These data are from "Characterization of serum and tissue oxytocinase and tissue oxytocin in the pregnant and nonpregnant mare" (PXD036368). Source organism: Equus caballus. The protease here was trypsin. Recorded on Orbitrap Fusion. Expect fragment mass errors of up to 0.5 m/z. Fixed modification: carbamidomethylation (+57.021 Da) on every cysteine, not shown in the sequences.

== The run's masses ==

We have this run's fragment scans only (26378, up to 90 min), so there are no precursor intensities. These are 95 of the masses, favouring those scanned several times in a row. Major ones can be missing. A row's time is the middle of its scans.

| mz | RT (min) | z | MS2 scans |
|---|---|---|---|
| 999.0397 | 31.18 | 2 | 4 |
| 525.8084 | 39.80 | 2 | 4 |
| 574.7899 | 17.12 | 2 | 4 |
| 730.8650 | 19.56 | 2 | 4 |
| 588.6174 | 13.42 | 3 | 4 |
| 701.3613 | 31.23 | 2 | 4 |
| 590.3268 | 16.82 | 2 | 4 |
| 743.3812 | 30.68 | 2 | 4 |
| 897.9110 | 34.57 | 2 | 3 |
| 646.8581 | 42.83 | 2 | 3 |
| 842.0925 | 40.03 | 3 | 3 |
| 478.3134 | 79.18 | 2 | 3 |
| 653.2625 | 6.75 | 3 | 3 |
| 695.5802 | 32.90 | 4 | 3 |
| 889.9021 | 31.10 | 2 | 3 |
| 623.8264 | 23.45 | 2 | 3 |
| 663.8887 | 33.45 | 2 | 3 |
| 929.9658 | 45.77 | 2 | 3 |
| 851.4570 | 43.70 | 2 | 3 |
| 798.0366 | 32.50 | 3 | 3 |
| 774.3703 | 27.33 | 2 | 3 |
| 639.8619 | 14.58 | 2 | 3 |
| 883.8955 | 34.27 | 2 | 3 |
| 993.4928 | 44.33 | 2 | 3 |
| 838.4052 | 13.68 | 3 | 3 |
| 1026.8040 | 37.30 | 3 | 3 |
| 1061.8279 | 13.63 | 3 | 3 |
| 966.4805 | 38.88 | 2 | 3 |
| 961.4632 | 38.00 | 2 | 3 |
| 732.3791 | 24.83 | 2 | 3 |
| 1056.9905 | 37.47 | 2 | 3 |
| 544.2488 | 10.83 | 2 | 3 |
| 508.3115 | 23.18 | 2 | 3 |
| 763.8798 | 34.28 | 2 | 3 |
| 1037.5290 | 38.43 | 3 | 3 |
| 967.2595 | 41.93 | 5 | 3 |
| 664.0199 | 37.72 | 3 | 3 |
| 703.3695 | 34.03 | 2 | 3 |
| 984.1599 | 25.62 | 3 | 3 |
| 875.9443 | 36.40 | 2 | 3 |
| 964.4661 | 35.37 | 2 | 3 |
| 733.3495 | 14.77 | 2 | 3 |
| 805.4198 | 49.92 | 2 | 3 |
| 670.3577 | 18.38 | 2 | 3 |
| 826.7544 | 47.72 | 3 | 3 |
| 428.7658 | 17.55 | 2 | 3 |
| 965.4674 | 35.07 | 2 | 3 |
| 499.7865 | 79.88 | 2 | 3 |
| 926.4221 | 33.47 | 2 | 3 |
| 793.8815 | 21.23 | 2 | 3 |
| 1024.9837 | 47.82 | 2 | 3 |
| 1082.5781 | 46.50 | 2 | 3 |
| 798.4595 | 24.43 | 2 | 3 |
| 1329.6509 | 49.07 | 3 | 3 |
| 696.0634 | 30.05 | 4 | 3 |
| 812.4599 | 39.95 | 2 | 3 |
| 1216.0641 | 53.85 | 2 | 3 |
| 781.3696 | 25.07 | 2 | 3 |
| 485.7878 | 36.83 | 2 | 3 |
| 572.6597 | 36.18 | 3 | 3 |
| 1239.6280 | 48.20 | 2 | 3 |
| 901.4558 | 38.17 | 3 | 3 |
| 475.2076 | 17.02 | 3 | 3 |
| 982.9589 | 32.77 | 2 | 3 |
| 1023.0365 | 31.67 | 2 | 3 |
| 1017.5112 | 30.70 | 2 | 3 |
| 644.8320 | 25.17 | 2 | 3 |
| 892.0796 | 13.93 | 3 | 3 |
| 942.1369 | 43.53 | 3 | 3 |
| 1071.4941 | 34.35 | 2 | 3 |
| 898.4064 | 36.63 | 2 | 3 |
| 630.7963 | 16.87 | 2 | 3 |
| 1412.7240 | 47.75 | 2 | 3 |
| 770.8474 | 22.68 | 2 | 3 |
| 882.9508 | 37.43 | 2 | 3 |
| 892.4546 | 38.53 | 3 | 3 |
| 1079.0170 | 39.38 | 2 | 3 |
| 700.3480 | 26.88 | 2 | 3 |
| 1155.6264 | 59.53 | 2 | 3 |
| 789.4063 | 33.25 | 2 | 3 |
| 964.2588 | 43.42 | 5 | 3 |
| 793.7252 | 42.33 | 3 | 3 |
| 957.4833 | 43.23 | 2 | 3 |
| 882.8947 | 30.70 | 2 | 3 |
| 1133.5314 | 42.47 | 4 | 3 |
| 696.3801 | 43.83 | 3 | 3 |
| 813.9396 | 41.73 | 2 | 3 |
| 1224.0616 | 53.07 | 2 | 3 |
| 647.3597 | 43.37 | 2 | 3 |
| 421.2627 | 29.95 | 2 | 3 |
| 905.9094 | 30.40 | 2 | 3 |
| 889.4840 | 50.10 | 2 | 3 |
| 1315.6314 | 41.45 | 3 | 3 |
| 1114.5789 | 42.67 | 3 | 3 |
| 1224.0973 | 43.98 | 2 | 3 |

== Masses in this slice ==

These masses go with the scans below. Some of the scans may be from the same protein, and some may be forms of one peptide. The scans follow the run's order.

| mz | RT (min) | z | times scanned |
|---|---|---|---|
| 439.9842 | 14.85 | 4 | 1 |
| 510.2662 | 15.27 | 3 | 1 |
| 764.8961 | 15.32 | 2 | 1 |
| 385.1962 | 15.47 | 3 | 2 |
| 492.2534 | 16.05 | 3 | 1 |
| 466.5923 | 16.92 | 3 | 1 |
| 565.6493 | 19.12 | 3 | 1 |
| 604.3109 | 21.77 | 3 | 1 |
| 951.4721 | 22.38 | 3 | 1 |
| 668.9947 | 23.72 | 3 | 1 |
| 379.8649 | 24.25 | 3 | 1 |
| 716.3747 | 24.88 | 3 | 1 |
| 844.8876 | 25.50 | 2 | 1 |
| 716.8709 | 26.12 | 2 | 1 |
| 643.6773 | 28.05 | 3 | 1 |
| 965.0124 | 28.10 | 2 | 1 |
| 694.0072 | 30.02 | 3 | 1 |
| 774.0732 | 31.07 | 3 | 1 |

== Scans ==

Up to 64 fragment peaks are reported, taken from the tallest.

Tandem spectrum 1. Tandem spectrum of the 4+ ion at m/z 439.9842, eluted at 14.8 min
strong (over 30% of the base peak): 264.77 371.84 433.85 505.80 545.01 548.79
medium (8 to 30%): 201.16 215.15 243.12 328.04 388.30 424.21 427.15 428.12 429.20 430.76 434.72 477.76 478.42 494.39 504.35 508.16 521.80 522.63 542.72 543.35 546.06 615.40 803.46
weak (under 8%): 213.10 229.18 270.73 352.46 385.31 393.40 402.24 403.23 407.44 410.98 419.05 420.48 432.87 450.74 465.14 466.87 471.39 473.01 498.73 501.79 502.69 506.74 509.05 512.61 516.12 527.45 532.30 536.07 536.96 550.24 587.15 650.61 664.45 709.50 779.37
Assignments:
243.12  b2
264.77  y5(2+)
371.84  y7(2+)
450.74  b8(2+)
477.76  y9(2+)
505.80  y14(3+)
508.16  b9(2+)
527.45  y10(2+)
548.79  y15(3+) or b10-H2O(2+)
615.40  b11(2+)
803.46  b7
Suggested sequence: IEGEM(ox)KVPDVDVKGPK
Confidence: 99%
Source protein: AHNAK nucleoprotein (AHNAK, A0A3Q2HJF2)

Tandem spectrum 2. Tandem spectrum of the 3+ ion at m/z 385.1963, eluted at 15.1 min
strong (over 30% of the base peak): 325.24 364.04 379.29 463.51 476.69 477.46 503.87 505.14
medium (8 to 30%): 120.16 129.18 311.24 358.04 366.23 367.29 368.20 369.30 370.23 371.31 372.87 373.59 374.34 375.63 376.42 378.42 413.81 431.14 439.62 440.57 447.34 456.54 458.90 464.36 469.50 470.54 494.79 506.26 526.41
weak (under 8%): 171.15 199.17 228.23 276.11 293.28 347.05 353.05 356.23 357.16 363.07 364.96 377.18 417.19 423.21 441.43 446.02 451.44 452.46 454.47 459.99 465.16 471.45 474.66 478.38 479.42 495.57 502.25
Assignments:
120.16  imm F
276.11  b2
325.24  b5(2+)
366.23  y6(2+)
374.34  y3
379.29  precursor-H2O(3+)
423.21  b3
503.87  y8(2+)
505.14  y4
506.26  y4 13C
Suggested sequence: FKM(ox)PEMNLK
Confidence: 50%
Not ruled out: FKM(ox)PEMNIK [50%]
I/L variants: identical fragment masses.
Source protein: AHNAK nucleoprotein (AHNAK, A0A3Q2HJF2)

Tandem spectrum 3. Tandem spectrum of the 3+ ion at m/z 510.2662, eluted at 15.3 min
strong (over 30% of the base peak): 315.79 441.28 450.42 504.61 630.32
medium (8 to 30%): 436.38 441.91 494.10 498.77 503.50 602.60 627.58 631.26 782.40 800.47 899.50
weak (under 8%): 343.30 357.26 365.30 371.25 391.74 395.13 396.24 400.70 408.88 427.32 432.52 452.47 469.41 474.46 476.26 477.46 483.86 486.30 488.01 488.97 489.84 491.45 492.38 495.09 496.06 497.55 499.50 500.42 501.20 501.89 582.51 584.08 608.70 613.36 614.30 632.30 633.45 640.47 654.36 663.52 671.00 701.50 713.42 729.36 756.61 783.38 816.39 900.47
Assignments:
315.79  y6(2+)
441.28  b9-H2O(2+)
450.42  b9(2+)
498.77  b10(2+)
504.61  precursor-H2O(3+)
614.30  b6
630.32  y6
631.26  y6 13C
713.42  b7
729.36  y7
782.40  b8-H2O
783.38  b8-H2O 13C
800.47  b8
816.39  y8
899.50  b9
900.47  b9 13C
Suggested sequence: VKGDVDVSVPEAEGK
Confidence: 99%
Source protein: AHNAK nucleoprotein (AHNAK, A0A3Q2HJF2)

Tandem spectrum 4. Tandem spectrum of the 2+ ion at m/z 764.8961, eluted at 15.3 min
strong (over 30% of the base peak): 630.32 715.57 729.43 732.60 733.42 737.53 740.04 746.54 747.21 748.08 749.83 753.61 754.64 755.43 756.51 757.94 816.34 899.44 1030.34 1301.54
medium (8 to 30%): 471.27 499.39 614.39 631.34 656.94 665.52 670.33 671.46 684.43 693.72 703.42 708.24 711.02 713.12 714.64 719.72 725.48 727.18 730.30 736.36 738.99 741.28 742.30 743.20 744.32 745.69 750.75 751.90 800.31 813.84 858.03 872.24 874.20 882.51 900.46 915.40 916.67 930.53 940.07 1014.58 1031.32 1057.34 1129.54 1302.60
Same neutral mass as scan 3, in a different charge state and at about the same time. The peaks in common include scan 3's b6, b7, b8, b9, y6, y7 and y8.
Assignments:
471.27  a5
499.39  b5
614.39  b6
630.32  y6
631.34  y6 13C
713.12  b7
715.57  y14(2+)
729.43  y7
730.30  y7 13C
755.43  precursor-H2O(2+)
800.31  b8
816.34  y8
899.44  b9
900.46  b9 13C
915.40  y9
1030.34  y10
1031.32  y10 13C
1129.54  y11
1301.54  y13
1302.60  y13 13C
Suggested sequence: VKGDVDVSVPEAEGK
Confidence: 99%
Source protein: AHNAK nucleoprotein (AHNAK, A0A3Q2HJF2)

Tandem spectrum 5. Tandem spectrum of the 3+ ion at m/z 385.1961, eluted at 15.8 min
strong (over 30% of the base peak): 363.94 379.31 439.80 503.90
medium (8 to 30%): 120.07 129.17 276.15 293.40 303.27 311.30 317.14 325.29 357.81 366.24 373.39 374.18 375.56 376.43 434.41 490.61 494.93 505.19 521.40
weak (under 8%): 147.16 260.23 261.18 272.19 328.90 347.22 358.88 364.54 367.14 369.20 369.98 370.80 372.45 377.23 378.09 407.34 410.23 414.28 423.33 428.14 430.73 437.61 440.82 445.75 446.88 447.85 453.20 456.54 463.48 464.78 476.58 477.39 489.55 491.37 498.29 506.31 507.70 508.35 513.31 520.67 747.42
Assignments:
120.07  imm F
129.17  y1-H2O
147.16  y1
260.23  y2
261.18  y4(2+)
276.15  b2
374.18  y3 or y6(2+)
439.80  y7(2+)
503.90  y8(2+)
521.40  y4
747.42  y6
Suggested sequence: FKMPEM(ox)NLK
Confidence: 35%
Not ruled out: FKMPEM(ox)NIK [35%]; FKM(ox)PEMNLK [30%]
Source protein: AHNAK nucleoprotein (AHNAK, A0A3Q2HJF2)

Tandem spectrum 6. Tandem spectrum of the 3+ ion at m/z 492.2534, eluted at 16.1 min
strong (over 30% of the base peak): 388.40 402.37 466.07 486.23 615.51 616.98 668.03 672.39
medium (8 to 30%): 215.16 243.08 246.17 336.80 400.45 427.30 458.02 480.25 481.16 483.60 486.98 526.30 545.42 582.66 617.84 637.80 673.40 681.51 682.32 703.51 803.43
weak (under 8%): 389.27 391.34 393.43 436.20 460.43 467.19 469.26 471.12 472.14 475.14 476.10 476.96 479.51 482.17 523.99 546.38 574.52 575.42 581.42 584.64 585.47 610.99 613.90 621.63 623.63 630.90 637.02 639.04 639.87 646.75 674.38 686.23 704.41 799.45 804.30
Compared with scan 1, the neutral mass is about 282.17 Da lighter. Shared peaks include scan 1's b2, b7 and b11(2+). Shifted by that mass, divided by the ion's charge: scan 1's y9(2+) to 336.80 (y6(2+) here).
Assignments:
215.16  a2 or b4(2+)
243.08  b2
246.17  y2
336.80  y6(2+)
402.37  b7(2+)
486.23  precursor-H2O(3+)
523.99  y9(2+)
615.51  b11(2+)
616.98  y11(2+)
672.39  y6
673.40  y6 13C
681.51  y12(2+)
803.43  b7
804.30  b7 13C
Suggested sequence: IEGEM(ox)KVPDVDVK
Confidence: 99%
Source protein: AHNAK nucleoprotein (AHNAK, A0A3Q2HJF2)

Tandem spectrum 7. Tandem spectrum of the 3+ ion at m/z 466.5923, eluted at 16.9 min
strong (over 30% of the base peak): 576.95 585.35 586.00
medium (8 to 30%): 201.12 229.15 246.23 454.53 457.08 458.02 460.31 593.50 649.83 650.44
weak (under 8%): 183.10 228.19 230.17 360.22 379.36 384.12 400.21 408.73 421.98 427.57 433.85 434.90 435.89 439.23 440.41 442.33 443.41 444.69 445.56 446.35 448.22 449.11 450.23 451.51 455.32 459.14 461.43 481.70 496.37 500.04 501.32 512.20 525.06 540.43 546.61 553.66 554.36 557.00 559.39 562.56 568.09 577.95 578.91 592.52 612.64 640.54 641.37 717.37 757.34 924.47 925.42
Assignments:
201.12  a2
229.15  b2
246.23  y2
379.36  y7(2+)
400.21  b4
443.41  y8(2+)
500.04  y9(2+)
557.00  y10(2+)
576.95  b11(2+)
585.35  y11(2+)
641.37  b6
649.83  y12(2+)
757.34  y7
924.47  b9
925.42  b9 13C
Suggested sequence: VEGNLKGPEIDVK
Confidence: 99%
Source protein: AHNAK nucleoprotein (AHNAK, A0A3Q2HJF2)

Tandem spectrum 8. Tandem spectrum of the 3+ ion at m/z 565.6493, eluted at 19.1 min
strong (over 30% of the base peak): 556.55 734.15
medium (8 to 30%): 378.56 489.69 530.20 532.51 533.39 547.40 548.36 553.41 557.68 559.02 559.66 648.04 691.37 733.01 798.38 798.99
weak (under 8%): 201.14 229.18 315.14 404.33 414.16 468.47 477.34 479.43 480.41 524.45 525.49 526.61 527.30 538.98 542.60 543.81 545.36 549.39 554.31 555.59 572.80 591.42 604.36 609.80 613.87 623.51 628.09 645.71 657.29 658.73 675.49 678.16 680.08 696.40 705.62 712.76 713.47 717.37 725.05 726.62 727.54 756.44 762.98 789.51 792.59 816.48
Assignments:
229.18  b2
489.69  y14(3+)
559.66  precursor-H2O(3+)
648.04  y12(2+)
657.29  y6
713.47  b7
734.15  y14(2+)
756.44  y7
798.38  y15(2+)
Suggested sequence: VEGDLKAPEVDLKGPK
Confidence: 50%
Not ruled out: VEGDLKAPEVDIKGPK [50%]
I/L variants: identical fragment masses.
Source protein: AHNAK nucleoprotein (AHNAK, A0A3Q2HJF2)

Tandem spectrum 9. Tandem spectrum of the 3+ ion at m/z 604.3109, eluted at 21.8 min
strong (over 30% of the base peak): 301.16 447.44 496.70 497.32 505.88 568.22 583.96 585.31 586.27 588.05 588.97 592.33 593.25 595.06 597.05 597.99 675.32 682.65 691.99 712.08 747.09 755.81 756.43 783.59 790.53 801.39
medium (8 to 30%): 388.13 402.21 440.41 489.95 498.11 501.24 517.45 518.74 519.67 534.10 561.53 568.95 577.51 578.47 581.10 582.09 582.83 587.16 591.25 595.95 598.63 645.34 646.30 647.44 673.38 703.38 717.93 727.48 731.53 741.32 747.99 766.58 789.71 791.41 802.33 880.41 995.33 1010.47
Assignments:
301.16  y3
501.24  y10(2+)
505.88  b9(2+)
583.96  b11(2+)
598.63  precursor-H2O(3+)
645.34  y6
691.99  b13(2+)
755.81  b14(2+)
801.39  y8
802.33  y8 13C
1010.47  b9
Suggested sequence: HELTEISTVGVDTQPGK
Confidence: 50%
Source protein: AHNAK nucleoprotein (AHNAK, A0A3Q2HJF2), if the peptide is right

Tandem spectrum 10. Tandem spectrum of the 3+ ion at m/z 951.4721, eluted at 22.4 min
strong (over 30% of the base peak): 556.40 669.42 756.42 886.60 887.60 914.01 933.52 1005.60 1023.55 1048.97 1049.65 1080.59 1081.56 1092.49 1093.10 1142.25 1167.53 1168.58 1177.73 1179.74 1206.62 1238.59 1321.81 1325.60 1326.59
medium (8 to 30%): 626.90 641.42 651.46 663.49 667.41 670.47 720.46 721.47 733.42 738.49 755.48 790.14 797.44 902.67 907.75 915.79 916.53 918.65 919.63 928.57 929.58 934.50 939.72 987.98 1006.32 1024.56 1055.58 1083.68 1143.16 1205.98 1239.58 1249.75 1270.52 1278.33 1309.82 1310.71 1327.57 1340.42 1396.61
Assignments:
556.40  y6
641.42  a8
651.46  b8-H2O
663.49  y14(2+)
667.41  y22(3+) or y7-NH3
669.42  b8
670.47  b8 13C
738.49  b9-H2O
756.42  b9
797.44  y8
914.01  y31(3+)
915.79  b22(2+)
1023.55  y10
1024.56  y10 13C
1048.97  y23(2+)
1055.58  b12
1080.59  y11
1081.56  y11 13C
1083.68  y24-H2O(2+)
1092.49  y24(2+)
1142.25  y25(2+)
1167.53  y12
1168.58  y12 13C
1177.73  y26(2+) or b27(2+)
1205.98  y27(2+)
1238.59  y13
1239.58  y13 13C
1249.75  y28(2+)
1270.52  b15
1278.33  y29(2+)
1321.81  y30(2+)
1325.60  y14
1326.59  y14 13C
Suggested sequence: LPSGSGAVSPTTGSAGSISASGPELQGAGHSK
Confidence: 99%
Source protein: AHNAK nucleoprotein (AHNAK, A0A3Q2HJF2)

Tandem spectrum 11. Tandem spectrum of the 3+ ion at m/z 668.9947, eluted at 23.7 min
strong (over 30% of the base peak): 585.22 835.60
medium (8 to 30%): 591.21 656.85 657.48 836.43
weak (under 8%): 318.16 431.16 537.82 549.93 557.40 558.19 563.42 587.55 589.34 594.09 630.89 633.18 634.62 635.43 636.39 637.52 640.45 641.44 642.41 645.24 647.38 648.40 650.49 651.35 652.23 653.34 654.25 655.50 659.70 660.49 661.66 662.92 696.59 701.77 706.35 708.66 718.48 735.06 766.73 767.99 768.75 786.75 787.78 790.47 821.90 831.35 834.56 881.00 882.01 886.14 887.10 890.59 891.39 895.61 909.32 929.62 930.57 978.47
Assignments:
318.16  b3-H2O
585.22  y17-H2O(3+)
591.21  y5 or y17(3+)
650.49  b13(2+)
835.60  y16(2+)
886.14  y17(2+)
929.62  y18(2+)
Suggested sequence: FSTPGVRGEGPDVDM(ox)SLPK
Confidence: 99%
Source protein: AHNAK nucleoprotein (AHNAK, A0A3Q2HJF2)

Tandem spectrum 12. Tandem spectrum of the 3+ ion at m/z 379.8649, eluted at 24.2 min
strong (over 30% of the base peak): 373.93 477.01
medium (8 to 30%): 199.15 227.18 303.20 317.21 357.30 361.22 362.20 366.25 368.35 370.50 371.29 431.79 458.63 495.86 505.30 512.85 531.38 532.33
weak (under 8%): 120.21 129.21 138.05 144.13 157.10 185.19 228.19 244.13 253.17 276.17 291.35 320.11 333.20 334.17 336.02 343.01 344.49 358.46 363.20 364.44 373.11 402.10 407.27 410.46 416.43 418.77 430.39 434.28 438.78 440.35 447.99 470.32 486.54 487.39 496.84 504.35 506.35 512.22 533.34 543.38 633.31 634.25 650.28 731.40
Assignments:
276.17  b2
317.21  b5(2+)
357.30  y3-NH3 or y6-H2O(2+)
366.25  y6(2+)
407.27  b3
431.79  y7(2+)
495.86  y8(2+)
504.35  b4
505.30  y4
506.35  y4 13C
633.31  b5
731.40  y6
Suggested sequence: FKMPEMNLK
Confidence: 50%
Not ruled out: FKMPEMNIK [50%]
I/L variants: identical fragment masses.
Source protein: AHNAK nucleoprotein (AHNAK, A0A3Q2HJF2)

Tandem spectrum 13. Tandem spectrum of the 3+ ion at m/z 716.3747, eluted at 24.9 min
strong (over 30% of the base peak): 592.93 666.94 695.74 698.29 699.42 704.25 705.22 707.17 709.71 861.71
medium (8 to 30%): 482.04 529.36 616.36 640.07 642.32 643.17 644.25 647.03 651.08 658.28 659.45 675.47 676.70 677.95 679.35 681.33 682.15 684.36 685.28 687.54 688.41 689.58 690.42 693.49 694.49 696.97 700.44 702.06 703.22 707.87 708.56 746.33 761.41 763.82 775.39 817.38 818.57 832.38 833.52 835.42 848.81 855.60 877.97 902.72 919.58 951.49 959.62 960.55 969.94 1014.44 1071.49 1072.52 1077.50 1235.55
Assignments: -
Suggested sequence: unknown

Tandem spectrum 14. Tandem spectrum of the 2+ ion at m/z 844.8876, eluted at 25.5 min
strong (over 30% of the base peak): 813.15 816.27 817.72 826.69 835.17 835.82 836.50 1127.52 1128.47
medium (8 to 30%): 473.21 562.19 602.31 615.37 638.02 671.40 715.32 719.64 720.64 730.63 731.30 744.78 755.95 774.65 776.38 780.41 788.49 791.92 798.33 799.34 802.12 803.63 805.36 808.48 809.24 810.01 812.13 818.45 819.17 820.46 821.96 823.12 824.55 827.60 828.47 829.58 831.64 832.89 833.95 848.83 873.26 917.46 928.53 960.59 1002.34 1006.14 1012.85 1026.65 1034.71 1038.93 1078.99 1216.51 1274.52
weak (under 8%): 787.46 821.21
Assignments:
473.21  y5
562.19  b5
602.31  y6
715.32  y7
788.49  y15(2+)
798.33  y8-H2O
799.34  y8-NH3
816.27  y8
835.82  precursor-H2O(2+)
873.26  b8
1127.52  y11
1128.47  y11 13C
1216.51  b11
1274.52  y12
Suggested sequence: LDADM(ox)PDVTLEGPDGK
Confidence: 99%
Source protein: AHNAK nucleoprotein (AHNAK, A0A3Q2HJF2)

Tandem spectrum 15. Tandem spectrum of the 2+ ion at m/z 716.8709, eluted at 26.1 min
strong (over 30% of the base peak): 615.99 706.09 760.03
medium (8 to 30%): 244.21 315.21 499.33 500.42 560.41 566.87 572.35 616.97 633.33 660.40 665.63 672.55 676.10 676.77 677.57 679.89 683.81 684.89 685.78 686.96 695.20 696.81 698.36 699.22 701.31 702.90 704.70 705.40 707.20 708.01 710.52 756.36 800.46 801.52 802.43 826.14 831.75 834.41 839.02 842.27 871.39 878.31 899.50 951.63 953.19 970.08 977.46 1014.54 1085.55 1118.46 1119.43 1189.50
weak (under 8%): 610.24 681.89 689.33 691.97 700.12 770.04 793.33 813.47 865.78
Assignments:
244.21  y2
315.21  y3
572.35  y6
633.33  b6
660.40  y13(2+)
708.01  precursor-H2O(2+)
800.46  y8
801.52  y8 13C
899.50  y9
1014.54  y10
1085.55  y11
1118.46  b11
1119.43  b11 13C
1189.50  b12
Suggested sequence: ISM(ox)ADVDLSVAAPK
Confidence: 99%
Source protein: AHNAK nucleoprotein (AHNAK, A0A3Q2HJF2)

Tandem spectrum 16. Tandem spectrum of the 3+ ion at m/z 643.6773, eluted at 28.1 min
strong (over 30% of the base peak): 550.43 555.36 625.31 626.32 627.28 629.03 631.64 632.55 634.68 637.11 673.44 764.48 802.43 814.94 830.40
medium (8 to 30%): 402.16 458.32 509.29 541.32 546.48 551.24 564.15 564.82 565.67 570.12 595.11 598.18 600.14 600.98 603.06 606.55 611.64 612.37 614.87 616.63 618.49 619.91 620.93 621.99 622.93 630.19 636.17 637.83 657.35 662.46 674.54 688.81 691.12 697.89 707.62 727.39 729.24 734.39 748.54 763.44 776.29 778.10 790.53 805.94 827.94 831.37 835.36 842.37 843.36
Assignments:
402.16  y4
458.32  y9(2+)
550.43  y11(2+)
600.98  y12(2+)
629.03  b12(2+)
657.35  b13(2+)
673.44  y7
674.54  y7 13C
729.24  b7
764.48  b15(2+)
802.43  y8
814.94  b16(2+)
830.40  b8
Suggested sequence: GSKVDIETPSLEGTLTGPK
Confidence: 99%
Source protein: AHNAK nucleoprotein (AHNAK, A0A3Q2HJF2)

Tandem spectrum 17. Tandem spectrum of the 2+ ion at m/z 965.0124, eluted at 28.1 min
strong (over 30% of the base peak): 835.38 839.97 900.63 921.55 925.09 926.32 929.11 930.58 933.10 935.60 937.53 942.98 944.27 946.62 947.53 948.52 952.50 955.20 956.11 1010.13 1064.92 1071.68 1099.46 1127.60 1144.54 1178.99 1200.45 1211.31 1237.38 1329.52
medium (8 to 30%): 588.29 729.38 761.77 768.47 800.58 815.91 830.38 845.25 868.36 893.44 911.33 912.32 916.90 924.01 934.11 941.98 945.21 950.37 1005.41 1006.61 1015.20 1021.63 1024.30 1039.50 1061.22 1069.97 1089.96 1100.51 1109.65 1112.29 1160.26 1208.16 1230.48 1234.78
Assignments:
729.38  b7
830.38  b8
956.11  precursor-H2O(2+)
1099.46  y11
1100.51  y11 13C
1127.60  b11
1200.45  y12
1329.52  y13
Suggested sequence: GSKVDIETPSLEGTLTGPK
Confidence: 90%
Source protein: AHNAK nucleoprotein (AHNAK, A0A3Q2HJF2)

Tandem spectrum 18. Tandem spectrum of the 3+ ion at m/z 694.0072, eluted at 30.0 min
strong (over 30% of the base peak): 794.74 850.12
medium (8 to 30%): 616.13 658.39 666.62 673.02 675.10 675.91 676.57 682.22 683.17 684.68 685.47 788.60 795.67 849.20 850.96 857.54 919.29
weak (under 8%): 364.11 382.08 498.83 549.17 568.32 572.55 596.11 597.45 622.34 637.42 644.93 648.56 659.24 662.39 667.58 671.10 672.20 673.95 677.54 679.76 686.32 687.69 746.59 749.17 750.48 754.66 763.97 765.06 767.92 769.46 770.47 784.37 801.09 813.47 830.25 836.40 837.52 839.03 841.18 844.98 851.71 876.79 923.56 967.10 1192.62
Assignments:
364.11  b3-H2O
382.08  b3
498.83  y9(2+)
616.13  y17(3+)
684.68  y13(2+)
784.37  y7
850.12  y16(2+)
919.29  b17(2+)
923.56  y17(2+)
967.10  y18(2+)
Suggested sequence: FSM(ox)PSFKGEGPDVDVNLPK
Confidence: 99%
Source protein: AHNAK nucleoprotein (AHNAK, A0A3Q2HJF2)

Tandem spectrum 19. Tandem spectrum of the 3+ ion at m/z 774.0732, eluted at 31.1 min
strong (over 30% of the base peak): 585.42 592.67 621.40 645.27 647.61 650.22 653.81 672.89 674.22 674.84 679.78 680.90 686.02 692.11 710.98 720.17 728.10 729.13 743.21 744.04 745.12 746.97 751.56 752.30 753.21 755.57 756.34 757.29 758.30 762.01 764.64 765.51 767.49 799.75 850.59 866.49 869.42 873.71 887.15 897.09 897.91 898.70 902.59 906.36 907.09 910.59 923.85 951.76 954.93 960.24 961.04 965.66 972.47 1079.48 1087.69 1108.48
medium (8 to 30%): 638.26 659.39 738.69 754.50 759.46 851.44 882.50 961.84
Assignments:
621.40  y12(2+)
645.27  y6
674.84  b14(2+)
686.02  y13(2+)
902.59  b18(2+)
972.47  y9
1087.69  b22(2+) or y10
Suggested sequence: IKGDVPAVGLEGPDVDLQGPESK
Confidence: 90%
Source protein: AHNAK nucleoprotein (AHNAK, A0A3Q2HJF2)

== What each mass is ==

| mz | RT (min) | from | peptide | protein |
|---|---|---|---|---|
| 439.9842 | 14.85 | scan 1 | IEGEM(ox)KVPDVDVKGPK | AHNAK |
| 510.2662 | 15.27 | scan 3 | VKGDVDVSVPEAEGK | AHNAK |
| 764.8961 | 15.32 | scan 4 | VKGDVDVSVPEAEGK | AHNAK |
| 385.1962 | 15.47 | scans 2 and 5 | FKM(ox)PEMNLK (I or L uncertain) | AHNAK |
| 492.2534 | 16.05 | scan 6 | IEGEM(ox)KVPDVDVK | AHNAK |
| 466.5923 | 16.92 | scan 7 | VEGNLKGPEIDVK | AHNAK |
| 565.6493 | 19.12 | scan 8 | VEGDLKAPEVDLKGPK (I or L uncertain) | AHNAK |
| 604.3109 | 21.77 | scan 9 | HELTEISTVGVDTQPGK (uncertain) | AHNAK, if the peptide is right |
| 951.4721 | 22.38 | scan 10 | LPSGSGAVSPTTGSAGSISASGPELQGAGHSK | AHNAK |
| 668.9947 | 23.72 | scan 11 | FSTPGVRGEGPDVDM(ox)SLPK | AHNAK |
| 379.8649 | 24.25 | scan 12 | FKMPEMNLK (I or L uncertain) | AHNAK |
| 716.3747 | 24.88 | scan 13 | no label | - |
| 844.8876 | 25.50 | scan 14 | LDADM(ox)PDVTLEGPDGK | AHNAK |
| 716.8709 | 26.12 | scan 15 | ISM(ox)ADVDLSVAAPK | AHNAK |
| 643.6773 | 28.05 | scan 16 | GSKVDIETPSLEGTLTGPK | AHNAK |
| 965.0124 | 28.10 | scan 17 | GSKVDIETPSLEGTLTGPK | AHNAK |
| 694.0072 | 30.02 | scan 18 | FSM(ox)PSFKGEGPDVDVNLPK | AHNAK |
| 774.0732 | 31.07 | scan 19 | IKGDVPAVGLEGPDVDLQGPESK | AHNAK |

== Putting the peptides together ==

- Scans 1, 2, 3, 4, 5, 6, 7, 8, 10, 11, 12, 14, 15, 16, 17, 18 and 19: 13 peptides of AHNAK nucleoprotein (AHNAK, A0A3Q2HJF2). These scans cover residues 209-240, 538-556, 569-582, 636-654, 806-814, 1092-1107, 1134-1152, 1604-1616, 2347-2362, 2463-2477, 2721-2736 and 5197-5219 of its 5885 residues. Scan 9 may belong here too.